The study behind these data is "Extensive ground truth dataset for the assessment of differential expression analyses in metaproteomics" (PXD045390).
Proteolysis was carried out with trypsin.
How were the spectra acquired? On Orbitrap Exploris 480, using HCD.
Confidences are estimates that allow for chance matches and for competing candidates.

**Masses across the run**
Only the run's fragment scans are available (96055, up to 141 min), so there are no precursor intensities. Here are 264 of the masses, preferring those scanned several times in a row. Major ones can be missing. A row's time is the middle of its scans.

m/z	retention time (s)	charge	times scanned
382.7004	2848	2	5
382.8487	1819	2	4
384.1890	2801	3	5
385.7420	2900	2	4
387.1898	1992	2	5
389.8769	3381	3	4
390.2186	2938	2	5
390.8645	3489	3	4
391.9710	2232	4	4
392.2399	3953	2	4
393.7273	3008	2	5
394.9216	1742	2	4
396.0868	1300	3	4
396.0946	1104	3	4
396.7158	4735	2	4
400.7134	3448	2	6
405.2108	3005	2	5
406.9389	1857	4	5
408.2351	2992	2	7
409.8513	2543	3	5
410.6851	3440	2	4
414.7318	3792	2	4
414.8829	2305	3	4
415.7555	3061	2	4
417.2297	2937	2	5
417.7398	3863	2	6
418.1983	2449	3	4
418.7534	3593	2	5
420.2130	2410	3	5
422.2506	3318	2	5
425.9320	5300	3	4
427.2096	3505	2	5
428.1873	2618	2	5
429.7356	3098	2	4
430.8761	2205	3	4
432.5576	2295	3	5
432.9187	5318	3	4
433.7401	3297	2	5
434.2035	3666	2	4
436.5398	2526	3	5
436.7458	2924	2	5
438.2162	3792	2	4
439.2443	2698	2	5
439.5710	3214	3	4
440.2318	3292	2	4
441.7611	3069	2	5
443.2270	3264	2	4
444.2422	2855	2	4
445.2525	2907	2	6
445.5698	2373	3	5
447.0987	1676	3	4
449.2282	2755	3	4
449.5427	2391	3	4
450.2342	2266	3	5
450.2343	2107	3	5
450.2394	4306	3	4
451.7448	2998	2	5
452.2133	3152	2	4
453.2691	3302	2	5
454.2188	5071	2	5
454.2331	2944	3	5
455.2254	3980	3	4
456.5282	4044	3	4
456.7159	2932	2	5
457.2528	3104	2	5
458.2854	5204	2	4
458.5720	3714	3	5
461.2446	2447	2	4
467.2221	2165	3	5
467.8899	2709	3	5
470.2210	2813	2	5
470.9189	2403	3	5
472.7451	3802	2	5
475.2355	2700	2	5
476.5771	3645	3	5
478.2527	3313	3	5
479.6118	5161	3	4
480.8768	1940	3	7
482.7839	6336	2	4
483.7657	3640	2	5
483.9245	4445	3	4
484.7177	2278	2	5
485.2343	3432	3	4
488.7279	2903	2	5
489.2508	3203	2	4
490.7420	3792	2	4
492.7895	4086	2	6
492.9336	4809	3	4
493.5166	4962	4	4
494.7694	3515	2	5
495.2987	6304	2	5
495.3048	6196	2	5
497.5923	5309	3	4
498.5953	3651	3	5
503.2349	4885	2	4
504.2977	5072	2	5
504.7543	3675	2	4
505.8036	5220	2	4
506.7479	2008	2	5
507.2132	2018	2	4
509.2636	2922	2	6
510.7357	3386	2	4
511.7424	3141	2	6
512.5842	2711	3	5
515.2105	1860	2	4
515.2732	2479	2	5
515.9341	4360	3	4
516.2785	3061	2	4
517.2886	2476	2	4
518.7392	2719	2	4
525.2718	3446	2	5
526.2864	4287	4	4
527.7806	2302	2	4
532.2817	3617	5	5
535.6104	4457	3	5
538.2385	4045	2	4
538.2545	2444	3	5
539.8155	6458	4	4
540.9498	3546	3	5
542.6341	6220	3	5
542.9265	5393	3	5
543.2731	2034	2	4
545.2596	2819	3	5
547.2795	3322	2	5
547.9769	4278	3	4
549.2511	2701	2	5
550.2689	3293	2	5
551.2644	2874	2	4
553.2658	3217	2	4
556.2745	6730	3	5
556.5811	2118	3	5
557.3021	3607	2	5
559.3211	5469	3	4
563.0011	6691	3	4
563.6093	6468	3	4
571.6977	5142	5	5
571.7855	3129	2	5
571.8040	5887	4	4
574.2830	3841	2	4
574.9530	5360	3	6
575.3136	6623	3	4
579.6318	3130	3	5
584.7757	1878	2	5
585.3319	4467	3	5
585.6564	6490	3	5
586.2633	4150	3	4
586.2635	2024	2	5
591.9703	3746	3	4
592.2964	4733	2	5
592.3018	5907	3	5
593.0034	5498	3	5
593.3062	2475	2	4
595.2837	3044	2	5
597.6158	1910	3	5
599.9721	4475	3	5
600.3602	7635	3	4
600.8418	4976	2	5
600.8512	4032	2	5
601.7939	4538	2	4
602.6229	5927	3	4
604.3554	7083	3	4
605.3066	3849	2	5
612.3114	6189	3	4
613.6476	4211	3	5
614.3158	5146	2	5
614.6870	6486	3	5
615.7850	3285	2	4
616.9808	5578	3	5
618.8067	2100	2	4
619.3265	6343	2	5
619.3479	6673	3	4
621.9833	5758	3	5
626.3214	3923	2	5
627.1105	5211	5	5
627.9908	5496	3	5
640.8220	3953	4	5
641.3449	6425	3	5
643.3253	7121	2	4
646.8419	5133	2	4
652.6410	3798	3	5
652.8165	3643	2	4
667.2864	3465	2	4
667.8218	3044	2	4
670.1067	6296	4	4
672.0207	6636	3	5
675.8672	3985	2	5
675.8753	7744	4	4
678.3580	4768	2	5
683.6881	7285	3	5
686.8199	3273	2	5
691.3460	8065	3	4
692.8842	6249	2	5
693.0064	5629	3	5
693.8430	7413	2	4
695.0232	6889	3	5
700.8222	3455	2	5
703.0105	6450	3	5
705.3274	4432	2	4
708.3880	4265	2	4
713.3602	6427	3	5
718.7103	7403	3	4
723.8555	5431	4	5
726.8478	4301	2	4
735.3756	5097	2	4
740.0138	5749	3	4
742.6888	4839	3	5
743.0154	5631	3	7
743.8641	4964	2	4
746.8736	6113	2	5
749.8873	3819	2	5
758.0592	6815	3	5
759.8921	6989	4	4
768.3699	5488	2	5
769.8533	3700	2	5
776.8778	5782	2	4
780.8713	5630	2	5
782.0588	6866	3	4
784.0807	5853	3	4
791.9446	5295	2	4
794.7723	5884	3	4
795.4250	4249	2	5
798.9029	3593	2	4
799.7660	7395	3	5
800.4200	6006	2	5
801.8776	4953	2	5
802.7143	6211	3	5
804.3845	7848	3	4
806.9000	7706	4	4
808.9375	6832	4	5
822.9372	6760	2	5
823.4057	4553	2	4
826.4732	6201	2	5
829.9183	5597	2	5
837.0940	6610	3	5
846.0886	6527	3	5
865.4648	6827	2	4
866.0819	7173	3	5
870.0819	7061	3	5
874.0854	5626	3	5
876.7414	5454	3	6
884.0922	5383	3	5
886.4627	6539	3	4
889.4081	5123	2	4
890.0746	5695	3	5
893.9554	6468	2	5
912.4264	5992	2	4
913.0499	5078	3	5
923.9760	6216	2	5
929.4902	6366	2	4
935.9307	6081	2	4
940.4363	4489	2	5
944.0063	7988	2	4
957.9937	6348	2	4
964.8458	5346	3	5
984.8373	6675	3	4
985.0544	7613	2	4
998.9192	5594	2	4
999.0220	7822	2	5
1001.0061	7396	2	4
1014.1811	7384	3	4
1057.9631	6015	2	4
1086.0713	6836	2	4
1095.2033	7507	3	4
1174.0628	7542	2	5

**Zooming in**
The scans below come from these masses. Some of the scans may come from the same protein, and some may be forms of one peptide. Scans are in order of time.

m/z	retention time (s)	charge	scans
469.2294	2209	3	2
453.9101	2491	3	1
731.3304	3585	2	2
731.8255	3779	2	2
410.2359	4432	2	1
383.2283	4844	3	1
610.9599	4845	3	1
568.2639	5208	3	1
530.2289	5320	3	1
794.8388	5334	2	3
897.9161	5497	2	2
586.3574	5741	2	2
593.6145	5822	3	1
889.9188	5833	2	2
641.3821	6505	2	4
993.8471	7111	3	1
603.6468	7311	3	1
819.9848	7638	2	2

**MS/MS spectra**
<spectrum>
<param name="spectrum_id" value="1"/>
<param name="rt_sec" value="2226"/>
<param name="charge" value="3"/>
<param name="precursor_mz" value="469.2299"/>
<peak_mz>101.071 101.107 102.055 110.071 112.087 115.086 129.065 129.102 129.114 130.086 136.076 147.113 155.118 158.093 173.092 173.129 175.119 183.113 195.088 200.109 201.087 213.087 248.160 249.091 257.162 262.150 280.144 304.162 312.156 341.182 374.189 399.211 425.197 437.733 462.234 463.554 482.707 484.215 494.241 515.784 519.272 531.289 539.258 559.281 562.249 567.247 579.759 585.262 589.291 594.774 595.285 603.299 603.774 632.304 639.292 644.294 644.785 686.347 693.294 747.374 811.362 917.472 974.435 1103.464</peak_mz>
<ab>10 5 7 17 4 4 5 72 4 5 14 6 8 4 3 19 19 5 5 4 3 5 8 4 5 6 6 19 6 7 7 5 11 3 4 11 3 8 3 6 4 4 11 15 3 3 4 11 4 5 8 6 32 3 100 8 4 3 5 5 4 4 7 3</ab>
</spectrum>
Fragment annotation: 101.107 a_1, 102.055 imm. E, 112.087 imm. R-NH3, 129.114 imm. R, 158.093 y_1-NH3, 175.119 y_1, 183.113 b_2-NH3, 304.162 y_2, 312.156 b_3-NH3, 425.197 y_6²⁺, 463.554 precursor-NH3³⁺, 482.707 y_7²⁺, 539.258 y_8²⁺, 562.249 y_4, 594.774 y_9-H2O²⁺, 603.774 y_9²⁺, 639.292 y_10²⁺, 693.294 y_5
Peptide candidates: {"KAELDRMEEER": 0.99}

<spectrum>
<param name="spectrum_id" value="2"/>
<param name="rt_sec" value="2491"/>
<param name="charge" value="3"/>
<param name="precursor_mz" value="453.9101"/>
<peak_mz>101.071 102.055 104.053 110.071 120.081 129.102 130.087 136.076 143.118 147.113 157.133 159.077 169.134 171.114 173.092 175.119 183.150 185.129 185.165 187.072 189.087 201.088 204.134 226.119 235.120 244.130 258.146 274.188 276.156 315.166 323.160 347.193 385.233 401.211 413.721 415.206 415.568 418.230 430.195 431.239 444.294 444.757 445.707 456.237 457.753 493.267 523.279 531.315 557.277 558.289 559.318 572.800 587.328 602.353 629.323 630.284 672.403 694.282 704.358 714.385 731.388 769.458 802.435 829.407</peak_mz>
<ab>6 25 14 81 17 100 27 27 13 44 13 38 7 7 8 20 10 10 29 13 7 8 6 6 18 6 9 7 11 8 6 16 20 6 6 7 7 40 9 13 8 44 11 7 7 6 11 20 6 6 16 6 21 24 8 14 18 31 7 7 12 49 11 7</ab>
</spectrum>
Fragment annotation: 102.055 imm. E, 129.102 y_1-H2O, 130.087 y_1-NH3, 147.113 y_1, 159.077 a_2, 187.072 b_2, 258.146 y_2-H2O, 276.156 y_2, 315.166 b_3, 347.193 y_3, 415.206 b_8²⁺, 415.568 y_12³⁺, 418.230 y_4, 430.195 b_4, 523.279 y_10²⁺, 531.315 y_5, 558.289 b_5, 587.328 y_11²⁺, 602.353 y_6, 629.323 b_6, 731.388 y_7, 802.435 y_8, 829.407 b_8
Peptide candidates: {"DAKDKAEALAAEK": 0.99}

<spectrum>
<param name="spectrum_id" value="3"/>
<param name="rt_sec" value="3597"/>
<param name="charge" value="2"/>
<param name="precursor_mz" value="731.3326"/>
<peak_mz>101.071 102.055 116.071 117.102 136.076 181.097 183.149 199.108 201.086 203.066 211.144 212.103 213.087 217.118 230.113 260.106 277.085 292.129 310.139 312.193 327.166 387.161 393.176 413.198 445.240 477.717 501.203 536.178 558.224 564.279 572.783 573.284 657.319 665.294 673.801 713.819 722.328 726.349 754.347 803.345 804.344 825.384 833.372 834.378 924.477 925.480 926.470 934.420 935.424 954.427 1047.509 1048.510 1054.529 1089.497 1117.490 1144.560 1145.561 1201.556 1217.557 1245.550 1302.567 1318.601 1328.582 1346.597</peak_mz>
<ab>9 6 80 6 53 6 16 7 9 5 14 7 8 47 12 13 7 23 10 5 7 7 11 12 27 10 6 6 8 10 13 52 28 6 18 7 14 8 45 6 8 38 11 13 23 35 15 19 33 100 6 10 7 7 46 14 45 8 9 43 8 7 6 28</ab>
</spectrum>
Fragment annotation: 101.071 imm. Q, 102.055 imm. E, 116.071 y_1, 136.076 imm. Y, 199.108 y_2-H2O, 201.086 int. AE, 212.103 int. QT-H2O, 217.118 y_2, 230.113 int. QT, 292.129 int. YQ, 327.166 y_3-H2O, 387.161 b_3, 393.176 int. YQT, 413.198 b_8²⁺, 477.717 b_9²⁺, 501.203 b_4, 558.224 b_5, 665.294 b_12-NH3²⁺, 673.801 b_12²⁺, 722.328 precursor-H2O²⁺, 726.349 a_7, 754.347 b_7, 825.384 b_8, 954.427 b_9, 1089.497 a_10, 1117.490 b_10, 1217.557 a_11, 1245.550 b_11, 1318.601 a_12, 1328.582 b_12-H2O, 1346.597 b_12
Peptide candidates: {"RDDNGPVAEYQTP": 0.99}
Likely also present: VC[Carbamidomethyl]M[Oxidation]EPGIPDPNSK, charge 2, m/z 730.33; its peaks: 260.106 b_2, 445.240 y_4, 657.319 y_6, 803.345 b_7, 924.477 y_9

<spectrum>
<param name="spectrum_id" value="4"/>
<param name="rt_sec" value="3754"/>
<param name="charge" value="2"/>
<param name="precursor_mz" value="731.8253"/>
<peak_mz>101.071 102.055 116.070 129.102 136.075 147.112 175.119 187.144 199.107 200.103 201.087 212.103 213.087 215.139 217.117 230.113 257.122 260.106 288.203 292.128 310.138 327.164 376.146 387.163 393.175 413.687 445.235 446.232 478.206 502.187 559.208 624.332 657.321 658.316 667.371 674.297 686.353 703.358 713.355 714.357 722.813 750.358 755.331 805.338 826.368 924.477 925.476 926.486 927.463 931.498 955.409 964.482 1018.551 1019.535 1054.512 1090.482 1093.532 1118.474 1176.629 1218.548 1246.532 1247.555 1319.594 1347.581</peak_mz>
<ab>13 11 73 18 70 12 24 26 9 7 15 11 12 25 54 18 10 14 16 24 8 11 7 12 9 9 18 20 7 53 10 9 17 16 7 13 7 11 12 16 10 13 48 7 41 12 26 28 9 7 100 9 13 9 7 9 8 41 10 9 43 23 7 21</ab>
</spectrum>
Compared with scan 3, this peptide measures about 0.99 Da heavier. Recurring here: scan 3's b_3, y_1 and y_2. Shifted by that mass, divided by the ion's charge: that scan's b_4 to 502.187, b_5 to 559.208, b_7 to 755.331, b_8 to 826.368, b_8²⁺ to 413.687.
Fragment annotation: 101.071 imm. Q, 102.055 imm. E, 116.070 y_1, 136.075 imm. Y, 199.107 y_2-H2O, 201.087 int. AE, 212.103 int. QT-H2O, 217.117 y_2, 230.113 int. QT, 292.128 int. YQ, 327.164 y_3-H2O, 387.163 b_3, 393.175 int. YQT, 413.687 b_8²⁺, 478.206 b_9²⁺, 502.187 b_4, 559.208 b_5, 674.297 b_12²⁺, 722.813 precursor-H2O²⁺, 755.331 b_7, 826.368 b_8, 955.409 b_9, 1090.482 a_10, 1118.474 b_10, 1246.532 b_11, 1347.581 b_12
Peptide candidates: {"RDDN[Deamidated]GPVAEYQTP": 0.99}

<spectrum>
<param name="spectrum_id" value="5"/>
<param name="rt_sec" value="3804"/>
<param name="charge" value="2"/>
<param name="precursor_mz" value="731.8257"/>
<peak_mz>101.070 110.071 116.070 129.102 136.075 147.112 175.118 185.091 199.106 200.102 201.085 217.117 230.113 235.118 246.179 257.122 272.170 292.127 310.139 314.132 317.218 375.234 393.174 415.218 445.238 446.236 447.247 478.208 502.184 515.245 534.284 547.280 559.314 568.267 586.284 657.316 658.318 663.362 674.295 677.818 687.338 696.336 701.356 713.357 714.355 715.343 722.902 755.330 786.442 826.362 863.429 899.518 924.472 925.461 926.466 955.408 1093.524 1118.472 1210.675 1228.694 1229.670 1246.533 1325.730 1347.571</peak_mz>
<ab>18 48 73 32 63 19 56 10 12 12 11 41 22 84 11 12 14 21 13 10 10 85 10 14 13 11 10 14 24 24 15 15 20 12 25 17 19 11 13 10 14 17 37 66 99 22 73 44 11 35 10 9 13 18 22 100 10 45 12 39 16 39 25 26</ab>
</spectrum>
Same precursor as scan 4. The peaks in common include scan 4's b_9, b_9²⁺, b_10, b_11, b_12, b_12²⁺, y_1 and y_2.
Fragment annotation: 101.070 imm. Q, 116.070 y_1, 136.075 imm. Y, 199.106 y_2-H2O, 217.117 y_2, 393.174 int. YQT, 478.208 b_9²⁺, 502.184 b_4, 674.295 b_12²⁺, 755.330 b_7, 826.362 b_8, 955.408 b_9, 1118.472 b_10, 1246.533 b_11, 1347.571 b_12
Peptide candidates: {"RDDN[Deamidated]GPVAEYQTP": 0.90}

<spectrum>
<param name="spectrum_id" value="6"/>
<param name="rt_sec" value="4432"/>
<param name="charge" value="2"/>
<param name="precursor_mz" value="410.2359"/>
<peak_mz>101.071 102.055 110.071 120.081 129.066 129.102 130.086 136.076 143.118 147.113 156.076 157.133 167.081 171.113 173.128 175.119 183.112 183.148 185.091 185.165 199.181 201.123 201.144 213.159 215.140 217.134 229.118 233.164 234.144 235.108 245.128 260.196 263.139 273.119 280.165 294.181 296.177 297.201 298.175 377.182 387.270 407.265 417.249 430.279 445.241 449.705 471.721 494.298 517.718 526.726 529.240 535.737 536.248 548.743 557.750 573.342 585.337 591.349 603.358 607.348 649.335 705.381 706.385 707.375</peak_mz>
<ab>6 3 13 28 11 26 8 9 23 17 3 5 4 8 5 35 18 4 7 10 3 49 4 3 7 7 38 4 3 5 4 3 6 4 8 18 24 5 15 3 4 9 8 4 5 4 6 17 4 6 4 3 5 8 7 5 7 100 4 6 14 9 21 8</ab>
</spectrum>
Fragment annotation: 120.081 imm. F, 129.102 y_1-H2O, 130.086 y_1-NH3, 147.113 y_1, 167.081 int. PS-H2O, 185.091 int. PS, 201.123 a_2, 229.118 b_2, 294.181 y_2, 296.177 y_5²⁺, 298.175 a_3, 407.265 y_3, 445.241 int. PSLF, 494.298 y_4, 573.342 y_5-H2O, 591.349 y_5
Peptide candidates: {"IDPSLFK": 0.99}

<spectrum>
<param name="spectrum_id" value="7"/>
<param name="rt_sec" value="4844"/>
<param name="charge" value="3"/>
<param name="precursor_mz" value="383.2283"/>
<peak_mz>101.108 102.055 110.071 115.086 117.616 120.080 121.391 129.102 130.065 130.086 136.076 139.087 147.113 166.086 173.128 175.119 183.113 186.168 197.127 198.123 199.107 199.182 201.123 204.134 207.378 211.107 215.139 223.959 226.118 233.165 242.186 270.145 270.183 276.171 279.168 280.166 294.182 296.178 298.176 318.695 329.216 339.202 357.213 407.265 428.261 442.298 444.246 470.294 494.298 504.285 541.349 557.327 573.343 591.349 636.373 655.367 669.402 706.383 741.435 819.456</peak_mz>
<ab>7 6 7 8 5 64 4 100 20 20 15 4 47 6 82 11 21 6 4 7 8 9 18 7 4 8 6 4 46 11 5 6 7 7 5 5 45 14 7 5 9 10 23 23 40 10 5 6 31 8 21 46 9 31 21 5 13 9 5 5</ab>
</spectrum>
Against scan 6, this peptide measures about 328.21 Da heavier. The peaks in common include scan 6's y_1, y_2, y_3, y_4, y_5 and y_5²⁺. Moved by the same mass: that scan's b_2 to 557.327 (b_5 here).
Fragment annotation: 101.108 imm. K, 120.080 imm. F, 129.102 y_1-H2O, 130.086 y_1-NH3, 147.113 y_1, 173.128 a_2, 183.113 b_2-H2O, 201.123 b_2, 204.134 y_3²⁺, 242.186 int. LK, 276.171 y_2-H2O, 279.168 b_5²⁺, 280.166 int. PSL-H2O, 294.182 y_2, 296.178 y_5²⁺, 298.176 int. PSL, 318.695 b_6-H2O²⁺, 329.216 b_3, 357.213 int. KID, 407.265 y_3, 442.298 b_4, 470.294 int. LKID, 494.298 y_4, 557.327 b_5, 573.343 y_5-H2O, 591.349 y_5, 636.373 b_6-H2O, 706.383 y_6, 819.456 y_7
Peptide candidates: {"SLKIDPSLFK": 0.99}

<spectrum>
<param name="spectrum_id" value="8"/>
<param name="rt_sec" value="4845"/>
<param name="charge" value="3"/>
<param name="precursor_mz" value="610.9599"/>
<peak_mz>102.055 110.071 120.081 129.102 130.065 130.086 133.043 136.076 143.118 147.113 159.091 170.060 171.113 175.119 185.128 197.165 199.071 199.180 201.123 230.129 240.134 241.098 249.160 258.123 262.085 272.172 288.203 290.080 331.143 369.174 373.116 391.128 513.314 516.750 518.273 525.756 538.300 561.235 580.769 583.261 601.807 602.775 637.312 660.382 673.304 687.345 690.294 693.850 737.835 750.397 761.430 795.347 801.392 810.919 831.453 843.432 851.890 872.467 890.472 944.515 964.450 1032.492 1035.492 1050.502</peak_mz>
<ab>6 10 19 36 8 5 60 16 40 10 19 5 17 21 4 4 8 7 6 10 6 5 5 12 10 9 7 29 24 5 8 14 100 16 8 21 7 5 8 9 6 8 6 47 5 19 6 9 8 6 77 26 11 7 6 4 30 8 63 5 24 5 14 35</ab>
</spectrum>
Fragment annotation: 102.055 imm. E, 120.081 imm. F, 136.076 imm. Y, 175.119 y_1, 288.203 y_2, 538.300 y_4, 580.769 b_9-H2O²⁺, 737.835 y_11²⁺, 795.347 y_12²⁺, 851.890 y_13²⁺
Peptide candidates: {"KLDEMREEFDSYLR": 0.90}
Likely also present: GLC[Carbamidomethyl]ETFPQIR, charge 2, m/z 610.81; its peaks: 171.113 b_2, 331.143 b_3, 513.314 y_4, 561.235 b_5, 660.382 y_5, 761.430 y_6, 890.472 y_7, 1050.502 y_8

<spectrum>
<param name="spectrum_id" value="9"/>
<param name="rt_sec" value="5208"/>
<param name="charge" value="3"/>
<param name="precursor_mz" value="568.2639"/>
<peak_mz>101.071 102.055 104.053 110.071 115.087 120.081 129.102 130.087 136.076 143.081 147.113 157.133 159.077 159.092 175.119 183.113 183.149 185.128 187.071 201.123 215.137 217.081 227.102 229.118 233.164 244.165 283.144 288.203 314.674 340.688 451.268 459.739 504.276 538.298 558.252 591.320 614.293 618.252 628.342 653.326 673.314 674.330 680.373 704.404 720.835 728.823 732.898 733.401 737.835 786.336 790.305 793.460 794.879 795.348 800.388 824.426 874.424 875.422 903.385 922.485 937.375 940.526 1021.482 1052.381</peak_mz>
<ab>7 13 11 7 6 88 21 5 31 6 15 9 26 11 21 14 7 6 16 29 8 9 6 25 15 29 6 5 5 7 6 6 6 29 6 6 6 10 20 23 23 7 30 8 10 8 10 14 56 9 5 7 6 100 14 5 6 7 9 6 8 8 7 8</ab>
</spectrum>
Relative to scan 8, the neutral mass is about 128.09 Da lighter. Recurring here: scan 8's y_1, y_2, y_4, y_11²⁺ and y_12²⁺.
Fragment annotation: 102.055 imm. E, 104.053 imm. M, 120.081 imm. F, 136.076 imm. Y, 175.119 y_1, 201.123 a_2, 229.118 b_2, 288.203 y_2, 451.268 y_3, 538.298 y_4, 618.252 b_10-NH3²⁺, 653.326 y_5, 673.314 y_10²⁺, 728.823 y_11-H2O²⁺, 737.835 y_11²⁺, 786.336 y_12-H2O²⁺, 795.348 y_12²⁺, 800.388 y_6, 903.385 b_7
Peptide candidates: {"LDEMREEFDSYLR": 0.99}

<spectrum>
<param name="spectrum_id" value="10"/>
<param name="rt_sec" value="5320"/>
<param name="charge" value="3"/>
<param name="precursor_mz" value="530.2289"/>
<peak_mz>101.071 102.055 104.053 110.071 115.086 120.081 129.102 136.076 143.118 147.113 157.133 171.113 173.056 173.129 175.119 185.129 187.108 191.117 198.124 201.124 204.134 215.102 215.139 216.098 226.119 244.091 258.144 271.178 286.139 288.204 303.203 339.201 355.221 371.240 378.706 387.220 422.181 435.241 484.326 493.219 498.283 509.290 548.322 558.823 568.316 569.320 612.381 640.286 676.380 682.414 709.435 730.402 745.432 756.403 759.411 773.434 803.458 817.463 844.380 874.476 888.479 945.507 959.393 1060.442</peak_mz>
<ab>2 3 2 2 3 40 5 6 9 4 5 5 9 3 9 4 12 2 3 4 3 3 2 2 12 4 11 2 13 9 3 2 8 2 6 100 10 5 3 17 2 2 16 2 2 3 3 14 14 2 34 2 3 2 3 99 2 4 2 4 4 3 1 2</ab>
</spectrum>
Fragment annotation: 102.055 imm. E, 120.081 imm. F, 175.119 y_1, 187.108 a_2, 215.102 b_2, 422.181 y_3, 493.219 y_4, 640.286 y_5, 844.380 y_7, 959.393 y_8, 1060.442 y_9
Peptide candidates: {"DVNEATDGFFASC[Carbamidomethyl]R": 0.99}
Likely also present: DGLPQIM[Oxidation]IR, charge 2, m/z 529.79; its peaks: 173.056 b_2, 286.139 b_3, 288.204 y_2, 435.241 y_3, 548.322 y_4, 676.380 y_5, 773.434 y_6

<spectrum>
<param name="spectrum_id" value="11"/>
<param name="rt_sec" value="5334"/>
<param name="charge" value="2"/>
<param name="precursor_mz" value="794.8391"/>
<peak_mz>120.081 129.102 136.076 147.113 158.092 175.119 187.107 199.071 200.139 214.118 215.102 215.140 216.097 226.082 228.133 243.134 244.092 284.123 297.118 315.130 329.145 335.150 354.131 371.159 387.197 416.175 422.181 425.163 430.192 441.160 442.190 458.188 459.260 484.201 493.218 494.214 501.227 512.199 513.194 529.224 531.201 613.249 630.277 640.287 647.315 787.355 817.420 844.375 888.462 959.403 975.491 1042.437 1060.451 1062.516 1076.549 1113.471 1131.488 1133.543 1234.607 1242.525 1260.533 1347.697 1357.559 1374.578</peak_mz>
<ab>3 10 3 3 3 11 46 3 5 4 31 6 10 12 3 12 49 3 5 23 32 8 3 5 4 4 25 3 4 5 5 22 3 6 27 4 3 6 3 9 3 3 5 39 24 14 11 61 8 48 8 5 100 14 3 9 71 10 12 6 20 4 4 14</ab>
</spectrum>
Same neutral mass as scan 10, in a different charge state and at about the same time. The peaks in common include scan 10's b_2, y_1, y_3, y_4, y_5, y_7, y_8 and y_9.
Fragment annotation: 120.081 imm. F, 158.092 y_1-NH3, 175.119 y_1, 187.107 a_2, 214.118 int. VN, 215.102 b_2, 216.097 int. NE-CO, 226.082 int. NE-H2O, 244.092 int. NE, 297.118 int. NEA-H2O, 315.130 int. NEA, 329.145 b_3, 335.150 y_2, 416.175 int. NEAT, 422.181 y_3, 430.192 a_4, 441.160 b_4-NH3, 458.188 b_4, 493.218 y_4, 501.227 a_5, 512.199 b_5-NH3, 529.224 b_5, 613.249 b_6-NH3, 630.277 b_6, 640.287 y_5, 787.355 y_6, 844.375 y_7, 959.403 y_8, 1042.437 y_9-H2O, 1060.451 y_9, 1113.471 y_10-H2O, 1131.488 y_10, 1242.525 y_11-H2O, 1260.533 y_11, 1374.578 y_12
Peptide candidates: {"DVNEATDGFFASC[Carbamidomethyl]R": 0.99}
Likely also present: IEITASSAGIPYPDR, charge 2, m/z 795.42; its peaks: 243.134 b_2, 387.197 y_3, 647.315 y_5, 817.420 y_7, 888.462 y_8, 975.491 y_9, 1062.516 y_10, 1234.607 y_12, 1347.697 y_13

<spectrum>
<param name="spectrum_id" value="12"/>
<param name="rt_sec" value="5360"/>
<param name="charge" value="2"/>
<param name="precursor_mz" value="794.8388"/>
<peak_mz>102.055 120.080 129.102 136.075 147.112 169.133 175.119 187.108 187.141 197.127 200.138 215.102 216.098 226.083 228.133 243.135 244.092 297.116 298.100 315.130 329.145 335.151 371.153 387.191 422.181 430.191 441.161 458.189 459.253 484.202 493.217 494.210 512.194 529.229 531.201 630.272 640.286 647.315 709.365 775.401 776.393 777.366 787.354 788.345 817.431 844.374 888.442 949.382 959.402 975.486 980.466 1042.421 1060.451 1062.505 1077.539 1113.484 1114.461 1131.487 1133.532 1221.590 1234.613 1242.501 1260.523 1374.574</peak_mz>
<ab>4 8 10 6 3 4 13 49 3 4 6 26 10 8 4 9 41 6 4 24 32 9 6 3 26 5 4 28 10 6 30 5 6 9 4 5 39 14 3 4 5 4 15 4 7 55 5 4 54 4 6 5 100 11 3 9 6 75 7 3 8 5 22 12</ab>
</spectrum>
The same precursor as scan 11 and at about the same time. Shared peaks include that scan's y_5, y_6, y_7, y_8, y_9, y_10, y_11 and y_12.
Fragment annotation: 102.055 imm. E, 120.080 imm. F, 175.119 y_1, 187.108 a_2, 215.102 b_2, 216.098 int. NE-CO, 226.083 int. NE-H2O, 244.092 int. NE, 297.116 int. NEA-H2O, 315.130 int. NEA, 329.145 b_3, 335.151 y_2, 422.181 y_3, 430.191 a_4, 441.161 b_4-NH3, 458.189 b_4, 493.217 y_4, 512.194 b_5-NH3, 529.229 b_5, 630.272 b_6, 640.286 y_5, 787.354 y_6, 844.374 y_7, 949.382 b_9, 959.402 y_8, 1060.451 y_9, 1113.484 y_10-H2O, 1114.461 y_10-NH3, 1131.487 y_10, 1260.523 y_11, 1374.574 y_12
Peptide candidates: {"DVNEATDGFFASC[Carbamidomethyl]R": 0.99}

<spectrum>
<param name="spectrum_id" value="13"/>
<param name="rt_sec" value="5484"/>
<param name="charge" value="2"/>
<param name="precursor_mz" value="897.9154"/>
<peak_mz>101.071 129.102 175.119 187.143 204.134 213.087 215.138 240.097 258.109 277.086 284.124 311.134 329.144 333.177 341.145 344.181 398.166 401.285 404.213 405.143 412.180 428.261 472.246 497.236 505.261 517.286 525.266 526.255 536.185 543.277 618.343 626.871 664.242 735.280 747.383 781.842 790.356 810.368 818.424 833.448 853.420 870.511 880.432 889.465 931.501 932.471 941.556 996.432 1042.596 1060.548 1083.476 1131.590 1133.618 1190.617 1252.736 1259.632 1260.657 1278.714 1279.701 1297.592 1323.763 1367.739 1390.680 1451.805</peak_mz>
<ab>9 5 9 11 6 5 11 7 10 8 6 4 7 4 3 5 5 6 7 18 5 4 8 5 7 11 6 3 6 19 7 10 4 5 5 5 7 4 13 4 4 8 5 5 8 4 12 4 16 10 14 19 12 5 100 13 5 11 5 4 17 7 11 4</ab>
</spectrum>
Fragment annotation: 101.071 imm. Q, 129.102 y_1-H2O, 204.134 y_2, 213.087 b_2-CH4SO, 240.097 int. AEG-H2O, 258.109 int. AEG, 277.086 b_2, 311.134 int. QAE-H2O, 329.144 int. QAE, 333.177 y_3, 341.145 b_3-CH4SO, 404.213 y_4, 405.143 b_3, 505.261 y_5, 536.185 b_4, 618.343 y_6, 664.242 b_5, 735.280 b_6, 747.383 y_7, 818.424 y_8, 931.501 y_9, 1060.548 y_10, 1131.590 y_11, 1259.632 y_12, 1390.680 y_13
Peptide candidates: {"M[Oxidation]EQMQAEIAELTAEGK": 0.99}
Likely also present: TIEQAPLTANNAAVIIR, charge 2, m/z 898.00; its peaks: 175.119 y_1, 215.138 b_2, 344.181 b_3, 401.285 y_3, 543.277 b_5, 870.511 y_8, 941.556 y_9, 1042.596 y_10, 1252.736 y_12, 1323.763 y_13

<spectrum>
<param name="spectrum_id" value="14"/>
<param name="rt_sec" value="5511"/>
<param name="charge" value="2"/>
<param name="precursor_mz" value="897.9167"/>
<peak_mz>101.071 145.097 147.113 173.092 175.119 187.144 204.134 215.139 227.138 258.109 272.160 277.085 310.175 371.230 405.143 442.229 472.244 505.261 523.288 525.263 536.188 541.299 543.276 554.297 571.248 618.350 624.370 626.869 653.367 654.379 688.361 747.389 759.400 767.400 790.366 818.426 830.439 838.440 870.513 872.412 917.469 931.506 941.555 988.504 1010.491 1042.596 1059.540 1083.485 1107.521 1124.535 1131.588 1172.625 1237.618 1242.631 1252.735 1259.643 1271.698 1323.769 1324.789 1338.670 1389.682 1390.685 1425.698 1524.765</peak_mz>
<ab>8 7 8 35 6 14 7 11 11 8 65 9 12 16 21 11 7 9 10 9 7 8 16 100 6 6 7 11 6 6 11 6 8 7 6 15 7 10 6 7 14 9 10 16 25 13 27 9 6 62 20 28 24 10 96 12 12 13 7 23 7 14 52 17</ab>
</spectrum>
The same precursor as scan 13 and at about the same time. Recurring here: scan 13's y_5, y_6, y_7, y_8, y_9, y_11, y_12 and y_13.
Fragment annotation: 101.071 imm. Q, 147.113 y_1, 204.134 y_2, 277.085 b_2, 405.143 b_3, 505.261 y_5, 536.188 b_4, 618.350 y_6, 747.389 y_7, 818.426 y_8, 931.506 y_9, 1131.588 y_11, 1242.631 y_12-NH3, 1259.643 y_12, 1390.685 y_13
Peptide candidates: {"M[Oxidation]EQMQAEIAELTAEGK": 0.90}
Likely also present: TAVVSTINGDANVPFYK, charge 2, m/z 898.46; its peaks: 173.092 b_2, 272.160 b_3, 310.175 y_2, 371.230 b_4, 554.297 y_4, 653.367 y_5, 838.440 y_7, 1010.491 y_9, 1124.535 y_10, 1237.618 y_11, 1338.670 y_12, 1425.698 y_13, 1524.765 y_14

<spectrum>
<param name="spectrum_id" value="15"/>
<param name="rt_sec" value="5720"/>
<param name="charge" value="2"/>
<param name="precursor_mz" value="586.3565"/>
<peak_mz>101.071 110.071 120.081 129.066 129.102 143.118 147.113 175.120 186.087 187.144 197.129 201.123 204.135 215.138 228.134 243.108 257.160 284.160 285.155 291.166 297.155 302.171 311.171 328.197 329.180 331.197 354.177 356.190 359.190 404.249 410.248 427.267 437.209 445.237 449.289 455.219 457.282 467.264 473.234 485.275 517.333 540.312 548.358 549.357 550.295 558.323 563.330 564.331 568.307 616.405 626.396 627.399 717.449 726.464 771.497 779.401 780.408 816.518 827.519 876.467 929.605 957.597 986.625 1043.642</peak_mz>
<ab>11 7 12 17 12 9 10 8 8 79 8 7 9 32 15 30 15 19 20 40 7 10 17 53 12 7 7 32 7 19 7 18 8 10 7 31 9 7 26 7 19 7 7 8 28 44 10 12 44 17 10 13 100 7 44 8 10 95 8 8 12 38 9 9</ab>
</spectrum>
Fragment annotation: 101.071 a_2, 129.066 b_2, 129.102 y_1-H2O, 147.113 y_1, 186.087 b_3, 204.135 y_2, 228.134 int. GGL, 243.108 b_4, 285.155 int. GGGL, 291.166 y_3, 328.197 a_5, 356.190 b_5, 404.249 y_4, 517.333 y_5, 616.405 y_6, 717.449 y_7, 816.518 y_8, 929.605 y_9, 986.625 y_10, 1043.642 y_11
Peptide candidates: {"AGGGLVTVLISGK": 0.50, "AGGGLVTVIISGK": 0.50}
Likely also present: VLHVVPDDVSEGALFR, charge 3, m/z 584.98; its peaks: 175.120 y_1, 449.289 b_4, 548.358 b_5, 563.330 y_5, 779.401 y_7

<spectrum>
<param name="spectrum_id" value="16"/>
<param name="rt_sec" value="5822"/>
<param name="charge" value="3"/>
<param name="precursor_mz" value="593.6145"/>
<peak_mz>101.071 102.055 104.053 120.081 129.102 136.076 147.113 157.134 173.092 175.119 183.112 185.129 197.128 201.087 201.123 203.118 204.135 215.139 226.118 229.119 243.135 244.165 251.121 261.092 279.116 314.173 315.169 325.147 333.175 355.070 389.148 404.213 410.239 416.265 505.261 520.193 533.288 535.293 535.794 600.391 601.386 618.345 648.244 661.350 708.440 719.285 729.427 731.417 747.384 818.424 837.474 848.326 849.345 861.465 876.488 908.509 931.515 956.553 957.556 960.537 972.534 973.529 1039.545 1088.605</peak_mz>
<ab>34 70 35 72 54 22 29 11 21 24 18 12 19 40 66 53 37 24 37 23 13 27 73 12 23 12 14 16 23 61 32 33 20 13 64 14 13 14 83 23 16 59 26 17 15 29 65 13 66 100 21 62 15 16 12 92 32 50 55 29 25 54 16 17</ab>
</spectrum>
Against scan 13, the neutral mass is about 15.99 Da lighter. Shared peaks include scan 13's y_2, y_3, y_4, y_5, y_6, y_7, y_8 and y_9. Moved by the same mass: scan 13's b_2 to 261.092, b_3 to 389.148, b_4 to 520.193, b_5 to 648.244, b_6 to 719.285.
Fragment annotation: 101.071 imm. Q, 102.055 imm. E, 104.053 imm. M, 129.102 y_1-H2O, 147.113 y_1, 204.135 y_2, 261.092 b_2, 314.173 int. AEI, 315.169 y_3-H2O, 333.175 y_3, 389.148 b_3, 404.213 y_4, 505.261 y_5, 520.193 b_4, 618.345 y_6, 648.244 b_5, 719.285 b_6, 747.384 y_7, 818.424 y_8, 848.326 b_7, 931.515 y_9
Peptide candidates: {"MEQMQAEIAELTAEGK": 0.99}

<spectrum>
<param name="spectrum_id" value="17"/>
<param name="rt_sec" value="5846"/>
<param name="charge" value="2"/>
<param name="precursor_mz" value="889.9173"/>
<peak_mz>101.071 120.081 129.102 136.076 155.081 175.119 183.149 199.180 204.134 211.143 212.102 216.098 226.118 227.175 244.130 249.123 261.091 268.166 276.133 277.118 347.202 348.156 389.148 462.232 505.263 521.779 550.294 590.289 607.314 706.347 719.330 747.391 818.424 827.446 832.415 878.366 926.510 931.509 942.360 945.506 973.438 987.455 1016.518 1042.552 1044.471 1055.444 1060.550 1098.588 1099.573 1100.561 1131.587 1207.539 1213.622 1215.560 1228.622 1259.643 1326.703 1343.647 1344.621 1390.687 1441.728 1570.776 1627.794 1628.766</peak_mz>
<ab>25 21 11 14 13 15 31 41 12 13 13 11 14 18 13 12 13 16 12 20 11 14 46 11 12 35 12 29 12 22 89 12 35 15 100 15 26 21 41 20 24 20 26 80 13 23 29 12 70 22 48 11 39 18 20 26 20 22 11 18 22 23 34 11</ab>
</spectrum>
The same neutral mass as scan 16, at another charge and at about the same time. The peaks in common include that scan's b_2, b_3, y_2, y_5, y_7, y_8 and y_9.
Fragment annotation: 101.071 imm. Q, 129.102 y_1-H2O, 204.134 y_2, 261.091 b_2, 389.148 b_3, 505.263 y_5, 521.779 y_10-H2O²⁺, 747.391 y_7, 818.424 y_8, 931.509 y_9, 1060.550 y_10, 1131.587 y_11, 1259.643 y_12, 1390.687 y_13
Peptide candidates: {"MEQMQAEIAELTAEGK": 0.99}
Likely also present: LIGATAHYVTADLDEGPIIEQDTAR, charge 3, m/z 890.46; its peaks: 175.119 y_1, 227.175 b_2, 347.202 y_3, 462.232 y_4, 590.289 y_5, 719.330 y_6, 827.446 b_8, 832.415 y_7, 926.510 b_9, 1042.552 y_9, 1098.588 b_11, 1099.573 y_10, 1213.622 b_12, 1228.622 y_11, 1326.703 b_13, 1343.647 y_12, 1441.728 b_14, 1570.776 b_15, 1627.794 b_16

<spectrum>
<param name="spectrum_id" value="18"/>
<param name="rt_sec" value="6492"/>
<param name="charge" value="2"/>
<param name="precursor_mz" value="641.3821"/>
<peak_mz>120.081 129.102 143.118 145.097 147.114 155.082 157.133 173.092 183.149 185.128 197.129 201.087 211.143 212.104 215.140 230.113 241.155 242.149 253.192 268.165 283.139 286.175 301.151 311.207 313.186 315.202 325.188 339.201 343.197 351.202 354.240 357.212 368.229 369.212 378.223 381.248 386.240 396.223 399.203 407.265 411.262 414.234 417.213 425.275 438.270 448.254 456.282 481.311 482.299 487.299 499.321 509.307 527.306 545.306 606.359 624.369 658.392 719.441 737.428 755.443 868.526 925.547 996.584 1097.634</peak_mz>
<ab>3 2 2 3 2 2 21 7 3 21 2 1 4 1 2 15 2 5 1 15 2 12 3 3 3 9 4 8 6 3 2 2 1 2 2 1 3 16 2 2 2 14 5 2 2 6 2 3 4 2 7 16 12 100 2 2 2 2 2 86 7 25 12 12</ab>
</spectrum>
Fragment annotation: 120.081 imm. F, 129.102 y_1-H2O, 145.097 int. TA-CO, 147.114 y_1, 155.082 int. PG, 157.133 a_2, 173.092 int. TA, 183.149 int. LP-CO, 185.128 b_2, 197.129 int. LT-H2O, 211.143 int. LP, 212.104 int. TAG-H2O, 215.140 int. LT, 230.113 int. TAG, 242.149 int. AGL, 268.165 b_3-H2O, 286.175 b_3, 339.201 b_4-H2O, 343.197 int. LTAG, 351.202 y_3, 357.212 b_4, 378.223 y_7²⁺, 381.248 int. GLPI, 386.240 a_5, 396.223 b_5-H2O, 399.203 int. PPGF, 414.234 b_5, 448.254 y_4, 509.307 b_6-H2O, 545.306 y_5, 606.359 b_7-H2O, 624.369 b_7, 658.392 y_6, 719.441 b_8-H2O, 755.443 y_7, 868.526 y_8, 925.547 y_9, 996.584 y_10, 1097.634 y_11
Peptide candidates: {"ALTAGLPIPPGFK": 0.99}

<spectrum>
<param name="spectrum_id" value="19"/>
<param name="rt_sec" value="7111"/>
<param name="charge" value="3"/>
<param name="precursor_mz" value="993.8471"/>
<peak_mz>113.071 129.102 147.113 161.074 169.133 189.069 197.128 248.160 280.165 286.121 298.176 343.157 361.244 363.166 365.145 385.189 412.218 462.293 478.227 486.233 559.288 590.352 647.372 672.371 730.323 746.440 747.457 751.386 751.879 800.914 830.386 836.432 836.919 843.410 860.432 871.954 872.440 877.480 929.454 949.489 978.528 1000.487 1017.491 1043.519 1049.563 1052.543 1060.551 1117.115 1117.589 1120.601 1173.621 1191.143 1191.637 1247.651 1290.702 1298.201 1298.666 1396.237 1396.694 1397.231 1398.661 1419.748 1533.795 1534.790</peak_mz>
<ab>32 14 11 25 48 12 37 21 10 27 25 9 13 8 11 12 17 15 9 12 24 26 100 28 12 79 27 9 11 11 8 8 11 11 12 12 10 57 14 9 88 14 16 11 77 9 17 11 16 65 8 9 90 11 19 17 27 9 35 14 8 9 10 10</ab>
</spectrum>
Fragment annotation: 129.102 y_1-H2O, 147.113 y_1, 161.074 a_2, 169.133 int. PV-CO, 189.069 b_2, 197.128 int. PV, 248.160 y_2, 280.165 int. PVT-H2O, 286.121 b_3, 298.176 int. PVT, 361.244 y_3, 363.166 int. TNF, 385.189 b_4, 412.218 int. PVTN, 462.293 y_4, 486.233 b_5, 559.288 int. PVTNF, 590.352 y_6, 647.372 y_7, 672.371 int. PVTNFI, 730.323 b_7-NH3, 746.440 y_8, 843.410 b_8-NH3, 860.432 b_8, 877.480 y_9, 929.454 b_9-H2O, 978.528 y_10, 1043.519 b_20-NH3²⁺, 1049.563 y_11, 1060.551 y_21²⁺, 1120.601 y_12, 1173.621 y_13-H2O, 1191.637 y_13, 1247.651 y_24²⁺, 1290.702 y_14, 1396.237 y_27²⁺, 1419.748 y_15, 1533.795 y_16, 1534.790 y_16 13C
Peptide candidates: {"GMPVTNFISEEKLNEVAAATMVGGATLTK": 0.99}

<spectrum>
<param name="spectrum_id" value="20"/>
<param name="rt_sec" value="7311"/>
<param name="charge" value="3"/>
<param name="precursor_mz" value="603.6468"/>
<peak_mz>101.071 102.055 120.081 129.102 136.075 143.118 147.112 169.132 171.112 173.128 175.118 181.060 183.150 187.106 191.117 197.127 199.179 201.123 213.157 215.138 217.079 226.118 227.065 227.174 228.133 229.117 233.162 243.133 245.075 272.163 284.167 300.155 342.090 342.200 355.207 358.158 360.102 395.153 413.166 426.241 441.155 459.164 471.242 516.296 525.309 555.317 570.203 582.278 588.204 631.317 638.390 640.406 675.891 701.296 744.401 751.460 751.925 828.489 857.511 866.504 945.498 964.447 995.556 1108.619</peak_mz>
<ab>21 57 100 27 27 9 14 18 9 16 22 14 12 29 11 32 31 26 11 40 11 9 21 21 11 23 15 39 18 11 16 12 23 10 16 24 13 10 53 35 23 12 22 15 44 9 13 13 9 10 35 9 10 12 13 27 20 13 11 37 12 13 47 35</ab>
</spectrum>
Fragment annotation: 102.055 a_1, 129.102 y_1-H2O, 147.112 y_1, 217.079 a_2, 227.065 b_2-H2O, 245.075 b_2, 284.167 y_2, 342.090 b_3-H2O, 342.200 int. VEI, 355.207 y_3, 358.158 int. LED, 360.102 b_3, 426.241 y_4, 441.155 b_4-H2O, 459.164 b_4, 471.242 int. ILED, 525.309 y_5, 570.203 b_5-H2O, 588.204 b_5, 638.390 y_6, 675.891 y_12²⁺, 701.296 b_6, 866.504 y_8, 995.556 y_9, 1108.619 y_10
Peptide candidates: {"EDDVEILEDLIVAAHK": 0.99}

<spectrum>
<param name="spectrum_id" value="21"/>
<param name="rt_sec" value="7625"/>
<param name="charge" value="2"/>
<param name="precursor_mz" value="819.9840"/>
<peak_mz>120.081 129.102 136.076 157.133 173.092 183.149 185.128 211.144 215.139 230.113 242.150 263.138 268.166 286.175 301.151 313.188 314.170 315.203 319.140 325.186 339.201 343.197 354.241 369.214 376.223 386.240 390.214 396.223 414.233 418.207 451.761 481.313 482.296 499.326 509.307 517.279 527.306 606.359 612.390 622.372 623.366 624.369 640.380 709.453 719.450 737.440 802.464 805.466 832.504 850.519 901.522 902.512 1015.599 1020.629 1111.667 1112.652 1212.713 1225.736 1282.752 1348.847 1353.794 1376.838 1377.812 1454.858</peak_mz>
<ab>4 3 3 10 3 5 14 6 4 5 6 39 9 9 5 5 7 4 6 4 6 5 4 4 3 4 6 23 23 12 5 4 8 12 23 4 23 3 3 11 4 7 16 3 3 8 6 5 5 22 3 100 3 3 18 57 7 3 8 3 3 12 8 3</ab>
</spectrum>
Relative to scan 18, this peptide measures about 357.20 Da heavier. Shared peaks include scan 18's b_2, b_3, b_5 and b_7. Moved by the same mass: scan 18's y_4 to 805.466 (y_7 here), y_5 to 902.512 (y_8 here), y_6 to 1015.599 (y_9 here), y_7 to 1112.652 (y_10 here), y_8 to 1225.736 (y_11 here).
Fragment annotation: 120.081 imm. F, 157.133 a_2, 173.092 int. TA, 183.149 int. LP-CO, 185.128 b_2, 211.144 int. LP, 215.139 int. LT, 230.113 int. TAG, 242.150 int. AGL, 263.138 y_2, 268.166 b_3-H2O, 286.175 b_3, 339.201 b_4-H2O, 343.197 int. LTAG, 376.223 y_3, 386.240 a_5, 396.223 b_5-H2O, 414.233 b_5, 451.761 y_8²⁺, 509.307 b_6-H2O, 606.359 b_7-H2O, 623.366 b_13-H2O²⁺, 624.369 b_7, 640.380 int. PPGFKL, 719.450 b_8-H2O, 737.440 b_15²⁺, 805.466 y_7, 902.512 y_8, 1015.599 y_9, 1112.652 y_10, 1225.736 y_11, 1282.752 y_12, 1353.794 y_13, 1376.838 b_14, 1454.858 y_14
Peptide candidates: {"ALTAGLPIPPGFKLPF": 0.99}

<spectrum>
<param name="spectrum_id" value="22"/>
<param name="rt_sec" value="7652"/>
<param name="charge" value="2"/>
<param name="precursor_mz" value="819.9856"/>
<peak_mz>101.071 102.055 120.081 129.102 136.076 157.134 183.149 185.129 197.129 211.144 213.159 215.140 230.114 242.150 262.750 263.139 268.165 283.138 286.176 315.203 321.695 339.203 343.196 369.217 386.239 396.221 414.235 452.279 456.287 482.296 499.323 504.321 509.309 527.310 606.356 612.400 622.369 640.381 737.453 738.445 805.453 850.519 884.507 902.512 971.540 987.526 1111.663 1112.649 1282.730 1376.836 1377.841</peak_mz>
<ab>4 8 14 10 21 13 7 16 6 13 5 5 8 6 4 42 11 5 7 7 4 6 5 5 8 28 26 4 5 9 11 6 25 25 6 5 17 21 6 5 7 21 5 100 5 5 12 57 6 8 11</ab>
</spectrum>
The same precursor as scan 21 and at about the same time. Shared peaks include that scan's b_2, b_3, b_5, b_14, y_2, y_7, y_8 and y_10.
Fragment annotation: 120.081 imm. F, 157.134 a_2, 183.149 int. LP-CO, 185.129 b_2, 197.129 int. LT-H2O, 211.144 int. LP, 215.140 int. LT, 230.114 int. TAG, 242.150 int. AGL, 263.139 y_2, 268.165 b_3-H2O, 286.176 b_3, 339.203 b_4-H2O, 343.196 int. LTAG, 386.239 a_5, 396.221 b_5-H2O, 414.235 b_5, 499.323 a_6, 504.321 y_4, 509.309 b_6-H2O, 527.310 b_6, 606.356 b_7-H2O, 640.381 int. PPGFKL, 737.453 b_8, 805.453 y_7, 902.512 y_8, 1112.649 y_10, 1376.836 b_14, 1377.841 b_14 13C
Peptide candidates: {"ALTAGLPIPPGFKLPF": 0.99}

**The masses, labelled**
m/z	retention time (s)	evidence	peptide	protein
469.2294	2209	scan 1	KAELDRMEEER	Transmembrane protein (Q1MND9)
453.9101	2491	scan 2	DAKDKAEALAAEK	Nucleoid-associated protein RL0133 (Q1MN30)
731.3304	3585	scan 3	RDDNGPVAEYQTP	Transmembrane protein (Q1MND9)
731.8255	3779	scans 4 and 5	RDDN[Deamidated]GPVAEYQTP	Transmembrane protein (Q1MND9)
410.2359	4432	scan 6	IDPSLFK	Nucleoid-associated protein RL0133 (Q1MN30)
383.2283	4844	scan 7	SLKIDPSLFK	Nucleoid-associated protein RL0133 (Q1MN30)
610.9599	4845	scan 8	KLDEMREEFDSYLR	Transmembrane protein (Q1MND9)
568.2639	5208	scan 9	LDEMREEFDSYLR	Transmembrane protein (Q1MND9)
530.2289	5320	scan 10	DVNEATDGFFASC[Carbamidomethyl]R	Transmembrane protein (Q1MND9)
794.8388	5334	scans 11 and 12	DVNEATDGFFASC[Carbamidomethyl]R	Transmembrane protein (Q1MND9)
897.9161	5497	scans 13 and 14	M[Oxidation]EQMQAEIAELTAEGK	Nucleoid-associated protein RL0133 (Q1MN30)
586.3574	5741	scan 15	AGGGLVTVLISGK (I or L uncertain)	Nucleoid-associated protein RL0133 (Q1MN30)
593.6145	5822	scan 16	MEQMQAEIAELTAEGK	Nucleoid-associated protein RL0133 (Q1MN30)
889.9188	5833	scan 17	MEQMQAEIAELTAEGK	Nucleoid-associated protein RL0133 (Q1MN30)
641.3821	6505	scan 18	ALTAGLPIPPGFK	Nucleoid-associated protein RL0133 (Q1MN30)
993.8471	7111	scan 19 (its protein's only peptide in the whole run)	GMPVTNFISEEKLNEVAAATMVGGATLTK	mdh (rests on one peptide)
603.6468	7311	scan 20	EDDVEILEDLIVAAHK	Nucleoid-associated protein RL0133 (Q1MN30)
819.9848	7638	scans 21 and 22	ALTAGLPIPPGFKLPF	Nucleoid-associated protein RL0133 (Q1MN30)

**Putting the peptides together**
- Scans 1, 3, 4, 5, 8, 9, 10, 11 and 12: 5 peptides of Transmembrane protein (RL0018, Q1MND9, Rhizobium johnstonii). These scans cover residues 49-62, 84-94, 96-109 and 132-144 of its 144 residues.
- Scans 2, 6, 7, 13, 14, 15, 16, 17, 18, 20, 21 and 22: 8 peptides of Nucleoid-associated protein RL0133 (RL0133, Q1MN30, Rhizobium johnstonii). These scans cover residues 18-46, 51-89 and 92-107 of its 107 residues.